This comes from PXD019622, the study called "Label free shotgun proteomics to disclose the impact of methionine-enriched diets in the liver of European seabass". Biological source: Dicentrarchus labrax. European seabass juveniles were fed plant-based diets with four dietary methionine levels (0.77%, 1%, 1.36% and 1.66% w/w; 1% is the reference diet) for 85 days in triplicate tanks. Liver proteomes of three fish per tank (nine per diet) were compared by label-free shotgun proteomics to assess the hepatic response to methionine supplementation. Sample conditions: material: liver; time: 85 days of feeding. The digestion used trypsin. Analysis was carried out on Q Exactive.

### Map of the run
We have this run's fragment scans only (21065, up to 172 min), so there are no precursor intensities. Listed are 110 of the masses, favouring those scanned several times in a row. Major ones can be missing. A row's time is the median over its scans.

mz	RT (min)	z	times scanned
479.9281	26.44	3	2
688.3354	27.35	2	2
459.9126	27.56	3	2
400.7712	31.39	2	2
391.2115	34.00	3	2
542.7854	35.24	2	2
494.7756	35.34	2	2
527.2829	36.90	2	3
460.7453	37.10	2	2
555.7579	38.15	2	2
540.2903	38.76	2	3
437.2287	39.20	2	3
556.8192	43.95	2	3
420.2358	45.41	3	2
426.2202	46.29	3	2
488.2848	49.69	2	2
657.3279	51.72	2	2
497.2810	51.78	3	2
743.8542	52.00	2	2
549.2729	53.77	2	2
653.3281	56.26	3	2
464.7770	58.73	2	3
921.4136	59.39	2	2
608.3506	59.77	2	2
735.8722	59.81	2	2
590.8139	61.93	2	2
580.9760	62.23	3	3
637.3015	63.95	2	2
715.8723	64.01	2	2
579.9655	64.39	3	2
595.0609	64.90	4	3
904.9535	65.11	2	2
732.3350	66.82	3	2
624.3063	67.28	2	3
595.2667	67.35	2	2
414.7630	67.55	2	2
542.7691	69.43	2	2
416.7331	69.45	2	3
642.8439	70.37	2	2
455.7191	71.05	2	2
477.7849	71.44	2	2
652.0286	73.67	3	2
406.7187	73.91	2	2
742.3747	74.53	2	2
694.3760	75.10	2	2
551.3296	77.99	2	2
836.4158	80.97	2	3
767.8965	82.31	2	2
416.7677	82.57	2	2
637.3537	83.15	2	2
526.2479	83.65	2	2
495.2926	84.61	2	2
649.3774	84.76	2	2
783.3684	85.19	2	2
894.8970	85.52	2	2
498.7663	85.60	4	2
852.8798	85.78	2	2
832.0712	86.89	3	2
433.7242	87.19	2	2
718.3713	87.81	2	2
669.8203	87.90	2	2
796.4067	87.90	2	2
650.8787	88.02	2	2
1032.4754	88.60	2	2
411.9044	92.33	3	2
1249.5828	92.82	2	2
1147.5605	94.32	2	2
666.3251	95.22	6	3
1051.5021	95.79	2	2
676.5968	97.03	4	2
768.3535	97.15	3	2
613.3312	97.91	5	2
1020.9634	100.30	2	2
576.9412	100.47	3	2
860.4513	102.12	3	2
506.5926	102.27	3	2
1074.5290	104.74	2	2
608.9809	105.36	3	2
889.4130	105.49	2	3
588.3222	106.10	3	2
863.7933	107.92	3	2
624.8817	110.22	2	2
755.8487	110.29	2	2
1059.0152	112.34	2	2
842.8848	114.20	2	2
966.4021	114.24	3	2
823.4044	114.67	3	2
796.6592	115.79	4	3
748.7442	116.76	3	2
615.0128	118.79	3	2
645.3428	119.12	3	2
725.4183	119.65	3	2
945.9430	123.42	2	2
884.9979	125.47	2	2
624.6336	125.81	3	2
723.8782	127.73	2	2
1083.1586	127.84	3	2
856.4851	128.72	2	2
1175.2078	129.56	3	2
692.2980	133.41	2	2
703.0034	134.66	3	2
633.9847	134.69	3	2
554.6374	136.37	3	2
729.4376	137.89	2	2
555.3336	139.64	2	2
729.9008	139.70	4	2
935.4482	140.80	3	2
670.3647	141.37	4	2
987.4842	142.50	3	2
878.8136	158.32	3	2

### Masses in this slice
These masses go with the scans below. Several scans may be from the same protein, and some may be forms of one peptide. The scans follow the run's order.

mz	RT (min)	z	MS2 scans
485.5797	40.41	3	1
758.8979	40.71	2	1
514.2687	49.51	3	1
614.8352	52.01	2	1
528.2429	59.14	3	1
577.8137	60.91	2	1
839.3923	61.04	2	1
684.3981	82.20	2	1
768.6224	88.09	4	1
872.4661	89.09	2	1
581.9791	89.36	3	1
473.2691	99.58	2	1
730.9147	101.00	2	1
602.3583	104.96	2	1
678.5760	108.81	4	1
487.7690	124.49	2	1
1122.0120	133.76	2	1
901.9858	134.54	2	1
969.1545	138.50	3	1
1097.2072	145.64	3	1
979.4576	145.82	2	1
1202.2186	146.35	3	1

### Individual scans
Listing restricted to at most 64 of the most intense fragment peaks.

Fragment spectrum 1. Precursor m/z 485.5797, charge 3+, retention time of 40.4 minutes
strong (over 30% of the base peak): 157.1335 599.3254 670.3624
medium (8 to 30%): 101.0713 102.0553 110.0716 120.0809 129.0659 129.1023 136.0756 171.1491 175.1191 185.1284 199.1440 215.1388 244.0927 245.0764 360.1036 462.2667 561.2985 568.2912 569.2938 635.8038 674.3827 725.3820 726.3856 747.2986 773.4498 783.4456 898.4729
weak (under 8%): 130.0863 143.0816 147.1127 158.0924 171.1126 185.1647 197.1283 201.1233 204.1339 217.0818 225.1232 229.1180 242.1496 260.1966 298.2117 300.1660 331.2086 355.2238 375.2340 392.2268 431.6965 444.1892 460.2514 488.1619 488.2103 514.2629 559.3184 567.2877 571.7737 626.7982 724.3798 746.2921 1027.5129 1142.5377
Marked peaks: 175.1191 y1 +R, 375.2340 y3 +SI, 462.2667 y4 +S, 599.3254 y5 +H, 300.1660 y5^2+, 670.3624 y6 +A, 783.4456 y7 +L, 392.2268 y7^2+, 898.4729 y8 +D, 1027.5129 y9 +E, 514.2629 y9^2+, 1142.5377 y10 +D, 571.7737 y10^2+, 635.8038 y12^2+ +GA, 185.1284 b2 +AI, 242.1496 b3 +G, 158.0924 y1-17, 626.7982 y12-18^2+, 157.1335 a2, 101.0713 GA-28 internal, 129.0659 GA internal, 171.1126 IG internal, 201.1233 SI internal, 217.0818 DE-28 internal, 229.1180 DL internal, 244.0927 GAD internal, 245.0764 DE internal, 360.1036 DED internal, 102.0553 imm(E), 110.0716 imm(H)
Best hit: AIGADEDLAHSSIR
Est. probability: 99%
Protein: Cysteine desulfurase (A0A8P4KBS6)

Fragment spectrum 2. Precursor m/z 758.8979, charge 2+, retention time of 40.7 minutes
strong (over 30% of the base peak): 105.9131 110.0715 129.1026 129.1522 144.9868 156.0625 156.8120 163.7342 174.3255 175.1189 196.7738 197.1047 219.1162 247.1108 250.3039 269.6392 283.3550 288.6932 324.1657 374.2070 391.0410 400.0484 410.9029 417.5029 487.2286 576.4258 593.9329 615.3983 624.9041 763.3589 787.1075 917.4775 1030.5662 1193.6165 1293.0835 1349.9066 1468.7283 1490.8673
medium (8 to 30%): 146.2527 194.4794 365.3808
Marked peaks: 175.1189 y1 +R, 917.4775 y8, 1030.5662 y9 +I, 1193.6165 y10 +Y, 324.1657 b3 +VSH, 487.2286 b4 +Y, 110.0715 imm(H)
Best hit: VSHYIINSISNNR
Est. probability: 90%
Protein: Adapter molecule crk (crk, A0A8P4K6U8)

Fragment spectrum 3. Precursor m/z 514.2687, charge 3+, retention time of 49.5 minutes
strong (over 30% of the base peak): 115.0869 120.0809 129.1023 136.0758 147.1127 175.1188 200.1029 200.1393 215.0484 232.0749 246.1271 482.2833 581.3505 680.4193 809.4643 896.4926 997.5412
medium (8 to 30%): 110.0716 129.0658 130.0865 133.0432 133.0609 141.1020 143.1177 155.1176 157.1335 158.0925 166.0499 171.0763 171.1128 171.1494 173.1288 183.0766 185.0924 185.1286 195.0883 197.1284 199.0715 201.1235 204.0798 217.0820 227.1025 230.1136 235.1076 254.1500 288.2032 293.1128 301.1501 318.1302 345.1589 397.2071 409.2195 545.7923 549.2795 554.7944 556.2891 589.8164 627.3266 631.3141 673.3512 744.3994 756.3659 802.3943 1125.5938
Marked peaks: 175.1188 y1 +R, 288.2032 y2 +L, 482.2833 y4 +GH, 581.3505 y5 +V, 680.4193 y6 +V, 809.4643 y7 +E, 896.4926 y8 +S, 997.5412 y9 +T, 1125.5938 y10 +Q, 232.0749 b2 +AC(cam), 345.1589 b3 +I, 158.0925 y1-17, 554.7944 y10-17^2+, 589.8164 y11-18^2+, 204.0798 a2, 157.1335 IA-28 internal, 185.1286 IA internal, 195.0883 GH internal, 199.0715 SE-18 internal, 200.1029 AQ internal, 217.0820 SE internal, 230.1136 QT internal, 301.1501 AQT internal, 318.1302 TSE internal, 110.0716 imm(H), 133.0432 imm(C(cam))
Best hit: AC(cam)IAQTSEVVGHLR
Est. probability: 99%
Protein: Protein MIX23 (CCDC58, E6ZIU1)

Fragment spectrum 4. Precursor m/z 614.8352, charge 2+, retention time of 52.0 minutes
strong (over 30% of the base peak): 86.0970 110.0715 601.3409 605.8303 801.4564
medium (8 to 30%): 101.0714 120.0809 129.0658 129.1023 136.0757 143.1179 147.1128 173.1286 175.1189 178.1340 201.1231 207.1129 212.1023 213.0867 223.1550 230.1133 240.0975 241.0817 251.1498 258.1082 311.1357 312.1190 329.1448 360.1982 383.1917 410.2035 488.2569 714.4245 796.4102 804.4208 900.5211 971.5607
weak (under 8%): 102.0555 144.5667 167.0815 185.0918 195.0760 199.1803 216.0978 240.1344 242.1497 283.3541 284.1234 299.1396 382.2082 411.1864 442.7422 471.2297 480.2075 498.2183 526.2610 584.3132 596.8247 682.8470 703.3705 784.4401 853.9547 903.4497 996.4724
Marked peaks: 175.1189 y1 +R, 360.1982 y3 +GQ, 488.2569 y4 +Q, 601.3409 y5 +L, 714.4245 y6 +L, 801.4564 y7 +S, 900.5211 y8 +V, 971.5607 y9 +A, 258.1082 b2 +QE, 329.1448 b3 +A, 471.2297 y4-17, 584.3132 y5-17, 240.0975 b2-18, 241.0817 b2-17, 311.1357 b3-18, 312.1190 b3-17, 410.2035 b4-18, 411.1864 b4-17, 498.2183 b5-17, 101.0714 a1, 230.1133 a2, 605.8303 parent-18^2+, 173.1286 SL-28 internal, 201.1231 SL internal, 242.1497 LQ internal, 86.0970 imm(L/I), 102.0555 imm(E)
Best hit: QEAVSLLQGQR
Est. probability: 99%
Protein: Adapter molecule crk (crk, A0A8P4K6U8)

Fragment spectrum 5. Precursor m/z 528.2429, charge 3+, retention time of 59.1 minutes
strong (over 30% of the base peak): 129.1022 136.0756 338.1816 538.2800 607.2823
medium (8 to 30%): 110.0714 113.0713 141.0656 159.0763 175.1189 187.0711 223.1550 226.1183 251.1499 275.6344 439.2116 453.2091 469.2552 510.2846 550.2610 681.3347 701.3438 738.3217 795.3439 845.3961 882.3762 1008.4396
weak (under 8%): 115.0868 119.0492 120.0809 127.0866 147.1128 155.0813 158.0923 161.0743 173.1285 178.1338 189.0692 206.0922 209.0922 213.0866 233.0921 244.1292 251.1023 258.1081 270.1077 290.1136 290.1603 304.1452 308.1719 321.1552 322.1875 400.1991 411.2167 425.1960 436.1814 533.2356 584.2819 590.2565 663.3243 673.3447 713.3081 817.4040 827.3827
Marked peaks: 175.1189 y1 +R, 338.1816 y2 +Y, 453.2091 y3 +D, 550.2610 y4 +P, 275.6344 y4^2+, 607.2823 y5 +G, 304.1452 y5^2+, 738.3217 y6 +M, 795.3439 y7 +G, 882.3762 y8 +S, 251.1499 b2 +HI, 308.1719 b3 +G, 439.2116 b4 +M, 538.2800 b5 +V, 701.3438 b6 +Y, 845.3961 b8 +SG, 158.0923 y1-17, 321.1552 y2-17, 436.1814 y3-17, 533.2356 y4-17, 590.2565 y5-17, 290.1603 b3-18, 827.3827 b8-18, 223.1550 a2, 411.2167 a4, 510.2846 a5, 673.3447 a6, 817.4040 a8, 127.0866 GP-28 internal, 155.0813 GP internal, 161.0743 GM-28 internal, 189.0692 GM internal, 213.0866 PD internal, 233.0921 YS-18 internal, 251.1023 YS internal, 270.1077 GPD internal, 110.0714 imm(H), 136.0756 imm(Y)
Best hit: HIGMVYSGMGPDYR
Est. probability: 99%
Protein: Proteasome subunit alpha type-2 (psma2a, A0A8C4DM83)

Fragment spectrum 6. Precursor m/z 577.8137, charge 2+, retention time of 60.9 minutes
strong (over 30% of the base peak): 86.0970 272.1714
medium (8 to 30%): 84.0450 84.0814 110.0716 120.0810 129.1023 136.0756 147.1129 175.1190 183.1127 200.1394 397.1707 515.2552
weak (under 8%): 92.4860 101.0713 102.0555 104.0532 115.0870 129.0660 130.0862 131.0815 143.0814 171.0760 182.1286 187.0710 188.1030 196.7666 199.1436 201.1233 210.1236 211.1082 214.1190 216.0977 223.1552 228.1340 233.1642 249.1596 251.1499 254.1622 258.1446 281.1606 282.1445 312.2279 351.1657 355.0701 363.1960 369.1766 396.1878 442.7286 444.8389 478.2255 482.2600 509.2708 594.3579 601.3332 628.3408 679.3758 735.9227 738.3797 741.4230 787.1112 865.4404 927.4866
Marked peaks: 175.1190 y1 +R, 272.1714 y2 +P, 515.2552 y5 +GAD, 628.3408 y6 +I, 741.4230 y7 +L, 927.4866 y9 +AD, 228.1340 b2 +QV, 254.1622 y2-18, 210.1236 b2-18, 211.1082 b2-17, 281.1606 b3-18, 282.1445 b3-17, 396.1878 b4-18, 397.1707 b4-17, 509.2708 b5-18, 679.3758 b7-18, 865.4404 b9-18, 101.0713 a1, 200.1394 a2, 129.0660 GA internal, 187.0710 AD internal, 84.0450 imm(Q-17), 86.0970 imm(L/I)
Best hit: QVADLIGADPR
Est. probability: 99%
Protein: Cysteine desulfurase (A0A8P4KBS6)

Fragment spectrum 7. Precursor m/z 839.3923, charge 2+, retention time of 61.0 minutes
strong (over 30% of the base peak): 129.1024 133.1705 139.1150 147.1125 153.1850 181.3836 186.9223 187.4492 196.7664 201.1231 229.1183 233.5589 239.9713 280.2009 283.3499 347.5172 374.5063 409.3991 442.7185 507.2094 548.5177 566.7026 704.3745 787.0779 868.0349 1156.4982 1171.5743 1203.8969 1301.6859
Marked peaks: 147.1125 y1 +K, 1171.5743 y10, 229.1183 b2 +VE, 507.2094 b4 +YD, 129.1024 y1-18, 201.1231 a2
Best hit: VEYDFADDRYSAVK
Est. probability: 60%
Could also be: something else (prob. 40%)
Protein: UDP-glucose ceramide glucosyltransferase-like 1 (uggt1, A0A8C4EPZ9), if the peptide is right

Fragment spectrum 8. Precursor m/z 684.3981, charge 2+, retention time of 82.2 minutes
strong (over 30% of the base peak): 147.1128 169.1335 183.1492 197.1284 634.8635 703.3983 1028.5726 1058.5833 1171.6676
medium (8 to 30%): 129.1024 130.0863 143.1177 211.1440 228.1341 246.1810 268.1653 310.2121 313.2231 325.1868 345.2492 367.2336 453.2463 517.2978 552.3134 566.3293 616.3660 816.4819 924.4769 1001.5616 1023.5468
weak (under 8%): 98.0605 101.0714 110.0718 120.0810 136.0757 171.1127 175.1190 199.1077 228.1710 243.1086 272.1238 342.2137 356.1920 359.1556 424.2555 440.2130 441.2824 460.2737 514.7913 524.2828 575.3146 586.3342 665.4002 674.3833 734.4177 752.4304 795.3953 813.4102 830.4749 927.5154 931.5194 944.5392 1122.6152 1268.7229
Marked peaks: 147.1128 y1 +K, 246.1810 y2 +V, 345.2492 y3 +V, 460.2737 y4 +D, 517.2978 y5 +G, 616.3660 y6 +V, 703.3983 y7 +S, 816.4819 y8 +L, 944.5392 y9 +Q, 1001.5616 y10 +G, 1058.5833 y11 +G, 1171.6676 y12 +I, 586.3342 y12^2+, 1268.7229 y13 +P, 634.8635 y13^2+, 197.1284 b2 +VP, 310.2121 b3 +I, 367.2336 b4 +G, 424.2555 b5 +G, 552.3134 b6 +Q, 665.4002 b7 +L, 752.4304 b8 +S, 1023.5468 b11 +VGD, 1122.6152 b12 +V, 129.1024 y1-18, 130.0863 y1-17, 228.1710 y2-18, 927.5154 y9-17, 734.4177 b8-18, 169.1335 a2, 183.1492 PI-28 internal, 211.1440 PI internal, 243.1086 GGQ internal, 268.1653 PIG internal, 272.1238 VGD internal, 325.1868 PIGG internal, 356.1920 IGGQ internal, 359.1556 SVGD internal, 453.2463 PIGGQ internal, 566.3293 PIGGQL internal, 101.0714 imm(Q)
Best hit: VPIGGQLSVGDVVK
Est. probability: 99%
Protein: UDP-glucose ceramide glucosyltransferase-like 1 (uggt1, A0A8C4EPZ9)
Probable co-eluting peptide: LGGIPTGVVAVETR [z=2] - 171.1127 b2, 175.1190 y1, 228.1341 b3, 575.3146 y5, 674.3833 y6, 830.4749 y8, 931.5194 y9, 1028.5726 y10

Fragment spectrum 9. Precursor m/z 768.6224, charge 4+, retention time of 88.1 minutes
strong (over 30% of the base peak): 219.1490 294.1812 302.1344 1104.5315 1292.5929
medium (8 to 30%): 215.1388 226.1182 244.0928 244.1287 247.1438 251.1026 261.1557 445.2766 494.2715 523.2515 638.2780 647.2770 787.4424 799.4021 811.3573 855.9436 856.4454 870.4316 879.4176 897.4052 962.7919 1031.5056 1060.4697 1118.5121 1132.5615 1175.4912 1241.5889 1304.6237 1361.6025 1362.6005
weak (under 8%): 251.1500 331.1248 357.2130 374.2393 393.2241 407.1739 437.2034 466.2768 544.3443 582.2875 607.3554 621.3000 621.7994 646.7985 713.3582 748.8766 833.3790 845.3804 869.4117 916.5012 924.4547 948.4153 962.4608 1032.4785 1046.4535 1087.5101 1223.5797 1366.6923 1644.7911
Marked peaks: 294.1812 y2 +FK, 523.2515 y4 +ND, 638.2780 y5 +D, 879.4176 y7 +LQ, 1104.5315 y9 +PQ, 1241.5889 y10 +H, 621.3000 y10^2+, 713.3582 y12^2+ +AI, 748.8766 y13^2+ +A, 799.4021 y14^2+ +T, 855.9436 y15^2+ +I, 962.4608 y25^3+, 302.1344 b3 +SVD, 833.3790 b7, 1118.5121 b10 +PTS, 1361.6025 b12 +NE, 1087.5101 y9-17, 1223.5797 y10-18, 215.1388 IT internal, 226.1182 PQ internal, 244.0928 NE internal, 244.1287 TAA internal, 251.1500 IH internal, 331.1248 SNE internal, 357.2130 ITAA internal, 393.2241 AAIH internal, 582.2875 PQLQD internal, 621.7994 y10^2+ isotope, 856.4454 y15^2+ isotope, 962.7919 y25^3+ isotope, 1362.6005 b12 isotope
Best hit: SVDYPRDPTSNEITAAIHPQLQDNDFK
Est. probability: 99%
Protein: N-acyl-aromatic-L-amino acid amidohydrolase (LOC127354678, A0A8C4E6Q7)

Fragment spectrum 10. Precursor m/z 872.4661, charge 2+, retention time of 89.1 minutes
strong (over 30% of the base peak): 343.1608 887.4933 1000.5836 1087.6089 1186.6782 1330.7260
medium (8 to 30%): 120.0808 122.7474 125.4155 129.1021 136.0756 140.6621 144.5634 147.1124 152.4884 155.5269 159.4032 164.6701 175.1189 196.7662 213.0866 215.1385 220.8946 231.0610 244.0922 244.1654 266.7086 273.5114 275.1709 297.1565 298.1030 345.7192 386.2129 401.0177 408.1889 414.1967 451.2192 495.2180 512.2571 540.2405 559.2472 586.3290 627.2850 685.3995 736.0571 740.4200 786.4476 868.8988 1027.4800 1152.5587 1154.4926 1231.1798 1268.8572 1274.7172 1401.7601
Marked peaks: 175.1189 y1 +R, 386.2129 y3 +NP, 586.3290 y5 +LS, 685.3995 y6 +V, 786.4476 y7 +T, 887.4933 y8 +T, 1000.5836 y9 +I, 1087.6089 y10 +S, 1186.6782 y11 +V, 1330.7260 y13 +GS, 1401.7601 y14 +A, 343.1608 b3 +VDQ, 414.1967 b4 +A, 540.2405 b6-18, 215.1385 IT internal, 244.0922 DQ internal
Best hit: VDQAGSVSITTVLSNPR
Est. probability: 99%
Protein: N-acyl-aromatic-L-amino acid amidohydrolase (LOC127354678, A0A8C4E6Q7)

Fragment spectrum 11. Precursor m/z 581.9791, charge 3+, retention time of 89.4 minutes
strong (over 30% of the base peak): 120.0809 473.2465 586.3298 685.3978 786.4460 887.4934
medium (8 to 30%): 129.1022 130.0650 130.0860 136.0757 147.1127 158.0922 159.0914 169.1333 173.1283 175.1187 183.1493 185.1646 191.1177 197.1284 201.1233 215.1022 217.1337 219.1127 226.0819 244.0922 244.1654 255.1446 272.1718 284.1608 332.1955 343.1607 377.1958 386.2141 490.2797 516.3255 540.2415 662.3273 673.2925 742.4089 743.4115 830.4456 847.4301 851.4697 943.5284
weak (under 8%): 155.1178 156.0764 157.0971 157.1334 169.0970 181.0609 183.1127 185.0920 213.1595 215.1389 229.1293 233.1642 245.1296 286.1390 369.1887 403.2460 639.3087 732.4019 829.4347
Same neutral mass as scan 10, at another charge and at about the same time. The peaks in common include scan 10's b3, y1, y3, y5, y6, y7 and y8.
Marked peaks: 175.1187 y1 +R, 272.1718 y2 +P, 386.2141 y3 +N, 473.2465 y4 +S, 586.3298 y5 +L, 685.3978 y6 +V, 786.4460 y7 +T, 887.4934 y8 +T, 215.1022 b2 +VD, 343.1607 b3 +Q, 158.0922 y1-17, 255.1446 y2-17, 369.1887 y3-17, 540.2415 b6-18, 639.3087 b7-18
Best hit: VDQAGSVSITTVLSNPR
Est. probability: 99%
Protein: N-acyl-aromatic-L-amino acid amidohydrolase (LOC127354678, A0A8C4E6Q7)

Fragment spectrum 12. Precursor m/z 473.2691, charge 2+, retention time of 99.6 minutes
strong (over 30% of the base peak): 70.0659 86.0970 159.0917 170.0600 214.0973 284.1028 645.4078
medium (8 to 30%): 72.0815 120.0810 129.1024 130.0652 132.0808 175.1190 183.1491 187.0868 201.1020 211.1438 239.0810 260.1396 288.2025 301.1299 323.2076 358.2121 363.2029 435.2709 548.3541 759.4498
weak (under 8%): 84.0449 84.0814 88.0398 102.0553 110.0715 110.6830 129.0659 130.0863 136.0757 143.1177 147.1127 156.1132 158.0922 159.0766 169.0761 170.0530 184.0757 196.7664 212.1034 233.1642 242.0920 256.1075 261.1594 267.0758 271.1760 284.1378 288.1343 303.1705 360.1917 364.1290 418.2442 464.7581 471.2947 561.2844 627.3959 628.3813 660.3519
Marked peaks: 175.1190 y1 +R, 288.2025 y2 +I, 435.2709 y3 +F, 548.3541 y4 +L, 645.4078 y5 +P, 323.2076 y5^2+, 759.4498 y6 +N, 301.1299 b2 +WN, 158.0922 y1-17, 271.1760 y2-17, 418.2442 y3-17, 628.3813 y5-17, 284.1028 b2-17, 464.7581 parent-17^2+, 183.1491 PL-28 internal, 211.1438 PL internal, 212.1034 NP internal, 233.1642 LF-28 internal, 261.1594 LF internal, 358.2121 PLF internal, 471.2947 PLFI internal, 70.0659 imm(P), 86.0970 imm(L/I), 120.0810 imm(F), 159.0917 imm(W)
Best hit: WNPLFIR
Est. probability: 99%
Protein: pancreatic elastase II (LOC127377766, A0A8C4E246)

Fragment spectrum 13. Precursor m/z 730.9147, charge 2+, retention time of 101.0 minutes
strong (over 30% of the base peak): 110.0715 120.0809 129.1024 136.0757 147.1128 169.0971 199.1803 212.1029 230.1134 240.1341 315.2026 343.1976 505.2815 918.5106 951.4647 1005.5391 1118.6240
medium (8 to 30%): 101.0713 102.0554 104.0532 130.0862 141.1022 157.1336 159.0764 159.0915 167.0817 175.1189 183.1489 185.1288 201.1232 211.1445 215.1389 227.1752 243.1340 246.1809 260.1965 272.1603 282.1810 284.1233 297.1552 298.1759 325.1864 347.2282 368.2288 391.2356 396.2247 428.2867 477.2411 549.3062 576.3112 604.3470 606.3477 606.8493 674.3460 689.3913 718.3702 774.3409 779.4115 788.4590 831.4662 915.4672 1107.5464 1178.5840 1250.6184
Marked peaks: 147.1128 y1 +K, 260.1965 y2 +L, 391.2356 y3 +M, 505.2815 y4 +N, 604.3470 y5 +V, 918.5106 y8 +SVQ, 1005.5391 y9 +S, 1118.6240 y10 +L, 159.0764 b2 +AS, 230.1134 b3 +A, 343.1976 b4 +L, 129.1024 y1-18, 130.0862 y1-17, 212.1029 b3-18, 325.1864 b4-18, 315.2026 a4, 272.1603 SAL internal, 101.0713 imm(Q), 104.0532 imm(M)
Best hit: ASALLSSVQVNMLK
Est. probability: 90%
Protein: UDP-glucose ceramide glucosyltransferase-like 1 (uggt1, A0A8C4EPZ9)

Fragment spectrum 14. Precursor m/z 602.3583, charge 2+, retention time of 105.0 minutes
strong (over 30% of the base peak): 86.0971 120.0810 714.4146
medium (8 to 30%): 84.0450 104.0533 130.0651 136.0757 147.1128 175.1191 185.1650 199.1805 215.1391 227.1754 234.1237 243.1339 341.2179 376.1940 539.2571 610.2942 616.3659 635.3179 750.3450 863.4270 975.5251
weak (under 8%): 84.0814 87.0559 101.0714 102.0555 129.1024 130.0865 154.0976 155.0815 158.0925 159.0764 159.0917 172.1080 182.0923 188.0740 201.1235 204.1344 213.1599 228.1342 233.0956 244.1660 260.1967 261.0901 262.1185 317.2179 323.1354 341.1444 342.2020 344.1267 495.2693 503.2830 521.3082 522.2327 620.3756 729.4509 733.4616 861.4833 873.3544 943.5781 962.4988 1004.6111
Marked peaks: 147.1128 y1 +K, 260.1967 y2 +I, 521.3082 y4 +NF, 620.3756 y5 +V, 733.4616 y6 +L, 1004.6111 y9 +TGI, 129.1024 y1-18, 130.0865 y1-17, 182.0923 b2-18, 341.1444 b4-17, 101.0714 a1, 172.1080 a2, 84.0450 imm(Q-17), 84.0814 imm(K-17), 86.0971 imm(L/I), 87.0559 imm(N), 120.0810 imm(F)
Best hit: QATGILVNFIK
Est. probability: 99%
Protein: Lysozyme g (A0A8C4GYC0)
Probable co-eluting peptide: IEVIDIMTDR [z=2] - 175.1191 y1, 243.1339 b2, 342.2020 b3, 522.2327 y4, 635.3179 y5, 750.3450 y6, 863.4270 y7, 962.4988 y8

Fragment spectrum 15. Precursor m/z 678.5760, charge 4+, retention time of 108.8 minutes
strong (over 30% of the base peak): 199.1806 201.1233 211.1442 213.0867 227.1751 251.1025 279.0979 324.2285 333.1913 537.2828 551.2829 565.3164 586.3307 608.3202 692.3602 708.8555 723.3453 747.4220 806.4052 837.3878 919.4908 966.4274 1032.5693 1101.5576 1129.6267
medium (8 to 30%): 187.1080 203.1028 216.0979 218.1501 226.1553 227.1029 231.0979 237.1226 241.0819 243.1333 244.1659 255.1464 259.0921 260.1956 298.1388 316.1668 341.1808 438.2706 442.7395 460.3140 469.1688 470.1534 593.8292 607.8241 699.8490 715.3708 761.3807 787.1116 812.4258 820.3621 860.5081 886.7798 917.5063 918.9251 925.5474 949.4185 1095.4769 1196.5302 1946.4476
Marked peaks: 333.1913 y2 +WK, 537.2828 y4 +GF, 608.3202 y5 +A, 723.3453 y6 +D, 837.3878 y7 +N, 966.4274 y8 +E, 1095.4769 y9 +E, 1196.5302 y10 +T, 226.1553 b2 +KP, 341.1808 b3 +D, 1101.5576 b9, 551.2829 b9^2+, 607.8241 b10^2+ +L, 708.8555 b12^2+ +SD, 316.1668 y2-17, 820.3621 y7-17, 699.8490 b12-18^2+
Best hit: KPDKFNEELLSDVTEENDAGFWK
Est. probability: 99%
Protein: UDP-glucose ceramide glucosyltransferase-like 1 (uggt1, A0A8C4EPZ9)

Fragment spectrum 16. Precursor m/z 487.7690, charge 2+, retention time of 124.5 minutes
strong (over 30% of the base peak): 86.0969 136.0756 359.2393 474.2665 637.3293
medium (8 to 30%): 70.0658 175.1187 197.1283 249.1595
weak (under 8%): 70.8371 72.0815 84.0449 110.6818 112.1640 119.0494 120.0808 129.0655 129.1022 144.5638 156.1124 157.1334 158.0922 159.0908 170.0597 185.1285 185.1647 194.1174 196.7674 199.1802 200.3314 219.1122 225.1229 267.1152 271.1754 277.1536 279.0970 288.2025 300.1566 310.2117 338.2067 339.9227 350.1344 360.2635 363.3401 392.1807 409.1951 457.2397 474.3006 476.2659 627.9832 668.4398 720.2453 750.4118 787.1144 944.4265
Marked peaks: 175.1187 y1 +R, 288.2025 y2 +I, 359.2393 y3 +A, 474.2665 y4 +D, 637.3293 y5 +Y, 750.4118 y6 +L, 225.1229 b2 +(pyro)-QL, 338.2067 b3 +L, 158.0922 y1-17, 271.1754 y2-17, 457.2397 y4-17, 84.0449 a1, 197.1283 a2, 310.2117 a3, 157.1334 AI-28 internal, 185.1285 AI internal, 249.1595 LY-28 internal, 277.1536 LY internal, 279.0970 YD internal, 300.1566 DAI internal, 350.1344 YDA internal, 392.1807 LYD internal, 86.0969 imm(L/I), 136.0756 imm(Y)
Best hit: (pyro)-QLLYDAIR
Est. probability: 99%
Protein: UDP-glucose ceramide glucosyltransferase-like 1 (uggt1, A0A8C4EPZ9)

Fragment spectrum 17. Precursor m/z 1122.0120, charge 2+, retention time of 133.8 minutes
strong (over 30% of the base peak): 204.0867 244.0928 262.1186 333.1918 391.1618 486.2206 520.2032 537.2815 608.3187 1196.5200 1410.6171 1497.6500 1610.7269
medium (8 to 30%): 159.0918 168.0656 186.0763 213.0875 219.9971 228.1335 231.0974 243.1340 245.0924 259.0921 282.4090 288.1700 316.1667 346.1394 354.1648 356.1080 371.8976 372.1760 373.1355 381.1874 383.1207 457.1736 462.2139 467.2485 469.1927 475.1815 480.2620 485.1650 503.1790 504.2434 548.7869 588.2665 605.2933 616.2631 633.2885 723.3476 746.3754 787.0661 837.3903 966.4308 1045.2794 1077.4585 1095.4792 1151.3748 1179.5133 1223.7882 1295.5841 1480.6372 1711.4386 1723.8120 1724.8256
Relative to scan 15, the neutral mass is about 468.27 Da lighter. Recurring here: that scan's y2, y4, y5, y6, y7, y8, y9 and y10. Moved by the same mass: scan 15's b9 to 633.2885 (b5 here).
Marked peaks: 333.1918 y2 +WK, 480.2620 y3 +F, 537.2815 y4 +G, 608.3187 y5 +A, 723.3476 y6 +D, 837.3903 y7 +N, 966.4308 y8 +E, 1095.4792 y9 +E, 1196.5200 y10 +T, 1295.5841 y11 +V, 1410.6171 y12 +D, 1497.6500 y13 +S, 1610.7269 y14 +L, 1723.8120 y15 +L, 262.1186 b2 +FN, 391.1618 b3 +E, 520.2032 b4 +E, 633.2885 b5 +L, 746.3754 b6 +L, 316.1667 y2-17, 1077.4585 y9-18, 245.0924 b2-17, 503.1790 b4-17, 616.2631 b5-17, 605.2933 a5, 213.0875 TE-18 internal, 231.0974 TE internal, 243.1340 EL internal, 244.0928 NE internal, 259.0921 EE internal, 354.1648 EEL-18 internal, 372.1760 EEL internal, 373.1355 NEE internal, 462.2139 AGFW internal, 486.2206 NEEL internal, 159.0918 imm(W), 1724.8256 y15 isotope
Best hit: FNEELLSDVTEENDAGFWK
Est. probability: 99%
Protein: UDP-glucose ceramide glucosyltransferase-like 1 (uggt1, A0A8C4EPZ9)

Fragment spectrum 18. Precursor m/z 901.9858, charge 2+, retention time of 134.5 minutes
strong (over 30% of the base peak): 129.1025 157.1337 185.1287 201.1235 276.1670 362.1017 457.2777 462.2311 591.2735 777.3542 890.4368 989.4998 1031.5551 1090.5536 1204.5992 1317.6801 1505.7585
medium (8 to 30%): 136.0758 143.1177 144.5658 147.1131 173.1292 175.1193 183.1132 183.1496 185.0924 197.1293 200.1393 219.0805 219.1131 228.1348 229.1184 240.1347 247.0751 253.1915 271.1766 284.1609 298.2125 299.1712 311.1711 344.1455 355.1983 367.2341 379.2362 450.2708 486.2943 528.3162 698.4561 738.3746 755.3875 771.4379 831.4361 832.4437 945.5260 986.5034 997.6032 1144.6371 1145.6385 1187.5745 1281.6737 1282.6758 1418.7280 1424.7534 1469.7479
Marked peaks: 175.1193 y1 +R, 276.1670 y2 +T, 462.2311 y4 +GE, 591.2735 y5 +E, 777.3542 y6 +W, 890.4368 y7 +L, 989.4998 y8 +V, 1090.5536 y9 +T, 1204.5992 y10 +N, 1317.6801 y11 +L, 1418.7280 y12 +T, 1505.7585 y13 +S, 185.1287 b2 +AL, 298.2125 b3 +L, 486.2943 b5 +ST, 1187.5745 y10-17, 367.2341 b4-18, 157.1337 a2, 173.1292 LS-28 internal, 183.1132 LS-18 internal, 200.1393 LN-28 internal, 201.1235 LS internal, 228.1348 LN internal
Best hit: ALLSTLNTVLWEGETR
Est. probability: 99%
Protein: Cyclin-G-associated kinase (gak, A0A8P4G3Q3)

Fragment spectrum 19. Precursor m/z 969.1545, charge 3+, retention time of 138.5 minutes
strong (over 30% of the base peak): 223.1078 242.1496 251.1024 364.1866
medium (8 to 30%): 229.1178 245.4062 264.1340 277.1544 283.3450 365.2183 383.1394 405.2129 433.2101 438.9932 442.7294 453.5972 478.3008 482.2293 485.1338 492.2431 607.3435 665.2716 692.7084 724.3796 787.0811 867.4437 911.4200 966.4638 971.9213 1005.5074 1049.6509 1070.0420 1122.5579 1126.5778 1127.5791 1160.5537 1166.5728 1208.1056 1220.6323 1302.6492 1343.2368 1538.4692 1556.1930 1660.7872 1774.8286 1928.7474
Marked peaks: 365.2183 y3 +FAK, 478.3008 y4 +L, 607.3435 y5 +E, 1220.6323 y11, 251.1024 b2 +SY, 364.1866 b3 +L, 492.2431 b4 +Q, 223.1078 a2, 405.2129 YLQ internal
Best hit: SYLQYLEYLNQNRPAPNAYELFAK
Est. probability: 90%
Protein: Protein arginine N-methyltransferase 5 (prmt5, A0A8P4FVG2)

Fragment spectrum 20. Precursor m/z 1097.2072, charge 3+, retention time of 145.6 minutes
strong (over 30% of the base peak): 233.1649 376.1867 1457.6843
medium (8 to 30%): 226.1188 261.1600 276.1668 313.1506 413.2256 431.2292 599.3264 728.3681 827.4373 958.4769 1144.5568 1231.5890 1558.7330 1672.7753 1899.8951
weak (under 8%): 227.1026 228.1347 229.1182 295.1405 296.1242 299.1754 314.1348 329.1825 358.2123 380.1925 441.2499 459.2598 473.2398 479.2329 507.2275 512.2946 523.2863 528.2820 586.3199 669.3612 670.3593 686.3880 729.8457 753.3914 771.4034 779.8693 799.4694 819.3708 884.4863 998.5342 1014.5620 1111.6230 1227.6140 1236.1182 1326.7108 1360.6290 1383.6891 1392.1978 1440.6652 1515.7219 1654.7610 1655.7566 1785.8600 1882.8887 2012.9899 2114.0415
Marked peaks: 276.1668 y2 +TR, 413.2256 y3 +H, 512.2946 y4 +V, 599.3264 y5 +S, 728.3681 y6 +E, 827.4373 y7 +V, 958.4769 y8 +M, 1144.5568 y9 +W, 1231.5890 y10 +S, 1360.6290 y11 +E, 1457.6843 y12 +P, 1558.7330 y13 +T, 779.8693 y13^2+, 1672.7753 y14 +N, 1785.8600 y15 +L, 1899.8951 y16 +N, 2012.9899 y17 +L, 2114.0415 y18 +T, 1236.1182 y21^2+ +PLF, 1392.1978 y24^2+ +PQS, 261.1600 b2 +FL, 376.1867 b3 +D, 507.2275 b4 +M, 819.3708 b7 +PQS, 1440.6652 y12-17, 1654.7610 y14-18, 1655.7566 y14-17, 1882.8887 y16-17, 1227.6140 y21-17^2+, 1383.6891 y24-17^2+, 233.1649 a2, 479.2329 a4, 226.1188 PQ internal, 227.1026 PE internal, 228.1347 LN internal, 229.1182 LD internal, 295.1405 PQS-18 internal, 296.1242 PES-18 internal, 313.1506 PQS internal, 314.1348 PES internal, 329.1825 TLN internal, 358.2123 PLF internal, 459.2598 PLFT internal, 523.2863 PQSPL internal, 670.3593 PQSPLF internal, 686.3880 PLFTLN internal
Best hit: FLDMPQSPLFTLNLNTPESWMVESVHTR
Est. probability: 99%
Protein: UDP-glucose ceramide glucosyltransferase-like 1 (uggt1, A0A8C4EPZ9)

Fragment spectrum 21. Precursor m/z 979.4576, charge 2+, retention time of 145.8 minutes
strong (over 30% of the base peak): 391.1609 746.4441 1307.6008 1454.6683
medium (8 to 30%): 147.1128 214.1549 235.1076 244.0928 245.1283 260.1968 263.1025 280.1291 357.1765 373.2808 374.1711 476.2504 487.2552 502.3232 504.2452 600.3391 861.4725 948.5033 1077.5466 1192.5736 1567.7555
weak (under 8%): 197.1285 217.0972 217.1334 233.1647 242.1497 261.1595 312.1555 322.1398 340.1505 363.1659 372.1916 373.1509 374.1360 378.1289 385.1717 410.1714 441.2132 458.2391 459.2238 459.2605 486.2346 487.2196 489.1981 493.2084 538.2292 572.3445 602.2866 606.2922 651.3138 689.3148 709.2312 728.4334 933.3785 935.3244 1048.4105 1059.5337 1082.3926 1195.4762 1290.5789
Marked peaks: 147.1128 y1 +K, 260.1968 y2 +L, 373.2808 y3 +L, 502.3232 y4 +E, 746.4441 y6 +PF, 861.4725 y7 +D, 948.5033 y8 +S, 1077.5466 y9 +E, 1192.5736 y10 +D, 1307.6008 y11 +D, 1454.6683 y12 +F, 1567.7555 y13 +L, 263.1025 b2 +FD, 391.1609 b3 +Q, 504.2452 b4 +L, 651.3138 b5 +F, 728.4334 y6-18, 1059.5337 y9-18, 1290.5789 y11-17, 373.1509 b3-18, 374.1360 b3-17, 486.2346 b4-18, 487.2196 b4-17, 235.1076 a2, 363.1659 a3, 476.2504 a4, 214.1549 QL-28 internal, 217.1334 PF-28 internal, 233.1647 LF-28 internal, 242.1497 QL internal, 244.0928 DQ internal, 245.1283 PF internal, 261.1595 LF internal, 357.1765 DQL internal, 374.1711 PFE internal, 378.1289 FDD internal, 487.2552 PFEL internal, 489.1981 DPFE internal, 600.3391 PFELL internal
Best hit: FDQLFDDESDPFELLK
Est. probability: 99%
Protein: SERPINE1 mRNA binding protein 1a (serbp1a, A0A8C4HD50)

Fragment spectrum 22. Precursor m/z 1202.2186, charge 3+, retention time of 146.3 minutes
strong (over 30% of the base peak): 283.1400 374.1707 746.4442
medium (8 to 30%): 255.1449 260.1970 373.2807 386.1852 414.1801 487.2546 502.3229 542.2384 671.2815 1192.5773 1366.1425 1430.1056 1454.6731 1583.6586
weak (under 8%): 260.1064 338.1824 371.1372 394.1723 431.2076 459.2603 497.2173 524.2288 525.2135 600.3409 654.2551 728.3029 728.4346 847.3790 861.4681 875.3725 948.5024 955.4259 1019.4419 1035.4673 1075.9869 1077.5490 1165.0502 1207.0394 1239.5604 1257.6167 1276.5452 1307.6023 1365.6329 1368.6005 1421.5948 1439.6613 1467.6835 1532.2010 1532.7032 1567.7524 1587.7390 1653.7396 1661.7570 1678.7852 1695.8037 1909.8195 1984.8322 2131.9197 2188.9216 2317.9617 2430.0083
Against scan 21, the neutral mass is about 1646.73 Da heavier. Shared peaks include that scan's y6, y7, y8, y9, y10, y11, y12 and y13. Shifted by that mass: scan 21's b2 to 1909.8195 (b17 here).
Marked peaks: 260.1970 y2 +LK, 373.2807 y3 +L, 502.3229 y4 +E, 746.4442 y6 +PF, 861.4681 y7 +D, 948.5024 y8 +S, 1077.5490 y9 +E, 1192.5773 y10 +D, 1307.6023 y11 +D, 1454.6731 y12 +F, 1567.7524 y13 +L, 1695.8037 y14 +Q, 1165.0502 y19^2+, 1365.6329 y23^2+, 1467.6835 y25^2+ +GF, 1532.2010 y26^2+ +E, 1661.7570 y28^2+ +MQ, 283.1400 b3 +PGQ, 414.1801 b4 +M, 542.2384 b5 +Q, 671.2815 b6 +E, 728.3029 b7 +G, 875.3725 b8 +F, 1276.5452 b12, 1909.8195 b17, 955.4259 b17^2+, 1019.4419 b18^2+ +Q, 1075.9869 b19^2+ +L, 1207.0394 b21^2+ +FD, 1430.1056 b25^2+, 728.4346 y6-18, 1678.7852 y14-17, 524.2288 b5-18, 525.2135 b5-17, 654.2551 b6-17, 1421.5948 b25-17^2+, 255.1449 a3, 386.1852 a4, 847.3790 a8, 260.1064 QM internal, 374.1707 PFE internal, 487.2546 PFEL internal, 600.3409 PFELL internal, 1366.1425 y23^2+ isotope, 1532.7032 y26^2+ isotope
Best hit: PGQMQEGFGC(cam)AITNRFDQLFDDESDPFELLK
Est. probability: 99%
Protein: SERPINE1 mRNA binding protein 1a (serbp1a, A0A8C4HD50)

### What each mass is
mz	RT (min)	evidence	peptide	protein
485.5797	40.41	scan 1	AIGADEDLAHSSIR	Cysteine desulfurase (A0A8P4KBS6)
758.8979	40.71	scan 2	VSHYIINSISNNR	crk
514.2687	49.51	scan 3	AC(cam)IAQTSEVVGHLR	CCDC58
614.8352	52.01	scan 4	QEAVSLLQGQR	crk
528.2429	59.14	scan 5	HIGMVYSGMGPDYR	psma2a
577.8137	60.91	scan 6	QVADLIGADPR	Cysteine desulfurase (A0A8P4KBS6)
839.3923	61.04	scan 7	VEYDFADDRYSAVK (uncertain)	uggt1, if the peptide is right
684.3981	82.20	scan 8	VPIGGQLSVGDVVK	uggt1
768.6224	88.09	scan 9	SVDYPRDPTSNEITAAIHPQLQDNDFK	N-acyl-aromatic-L-amino acid amidohydrolase (A0A8C4E6Q7)
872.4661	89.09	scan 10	VDQAGSVSITTVLSNPR	N-acyl-aromatic-L-amino acid amidohydrolase (A0A8C4E6Q7)
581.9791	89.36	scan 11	VDQAGSVSITTVLSNPR	N-acyl-aromatic-L-amino acid amidohydrolase (A0A8C4E6Q7)
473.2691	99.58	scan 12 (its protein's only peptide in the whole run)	WNPLFIR	pancreatic elastase II (A0A8C4E246) (rests on one peptide)
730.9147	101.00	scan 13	ASALLSSVQVNMLK	uggt1
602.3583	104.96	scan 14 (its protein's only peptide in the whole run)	QATGILVNFIK	Lysozyme g (A0A8C4GYC0) (rests on one peptide)
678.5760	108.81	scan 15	KPDKFNEELLSDVTEENDAGFWK	uggt1
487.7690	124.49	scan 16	(pyro)-QLLYDAIR	uggt1
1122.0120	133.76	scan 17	FNEELLSDVTEENDAGFWK	uggt1
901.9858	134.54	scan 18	ALLSTLNTVLWEGETR	gak
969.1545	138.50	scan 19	SYLQYLEYLNQNRPAPNAYELFAK	prmt5
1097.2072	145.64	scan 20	FLDMPQSPLFTLNLNTPESWMVESVHTR	uggt1
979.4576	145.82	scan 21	FDQLFDDESDPFELLK	serbp1a
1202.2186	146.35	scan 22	PGQMQEGFGC(cam)AITNRFDQLFDDESDPFELLK	serbp1a

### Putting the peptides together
- Scans 1 and 6: 2 peptides of Cysteine desulfurase (A0A8P4KBS6). These scans cover residues 87-97 and 372-385 of its 435 residues.
- Scans 2 and 4: 2 peptides of Adapter molecule crk (crk, A0A8P4K6U8). These scans cover residues 21-31 and 57-69 of its 315 residues.
- Scans 8, 13, 15, 16, 17 and 20: 6 peptides of UDP-glucose ceramide glucosyltransferase-like 1 (uggt1, A0A8C4EPZ9). These scans cover residues 97-110, 569-582, 767-774, 1052-1079 and 1203-1225 of its 1538 residues. Scan 7 may belong here too.
- Scans 9, 10 and 11: 2 peptides of N-acyl-aromatic-L-amino acid amidohydrolase (LOC127354678, A0A8C4E6Q7). These scans cover residues 37-53 and 224-250 of its 309 residues.
- Scans 21 and 22: 2 peptides of SERPINE1 mRNA binding protein 1a (serbp1a, A0A8C4HD50). These scans cover residues 2-32 of its 413 residues.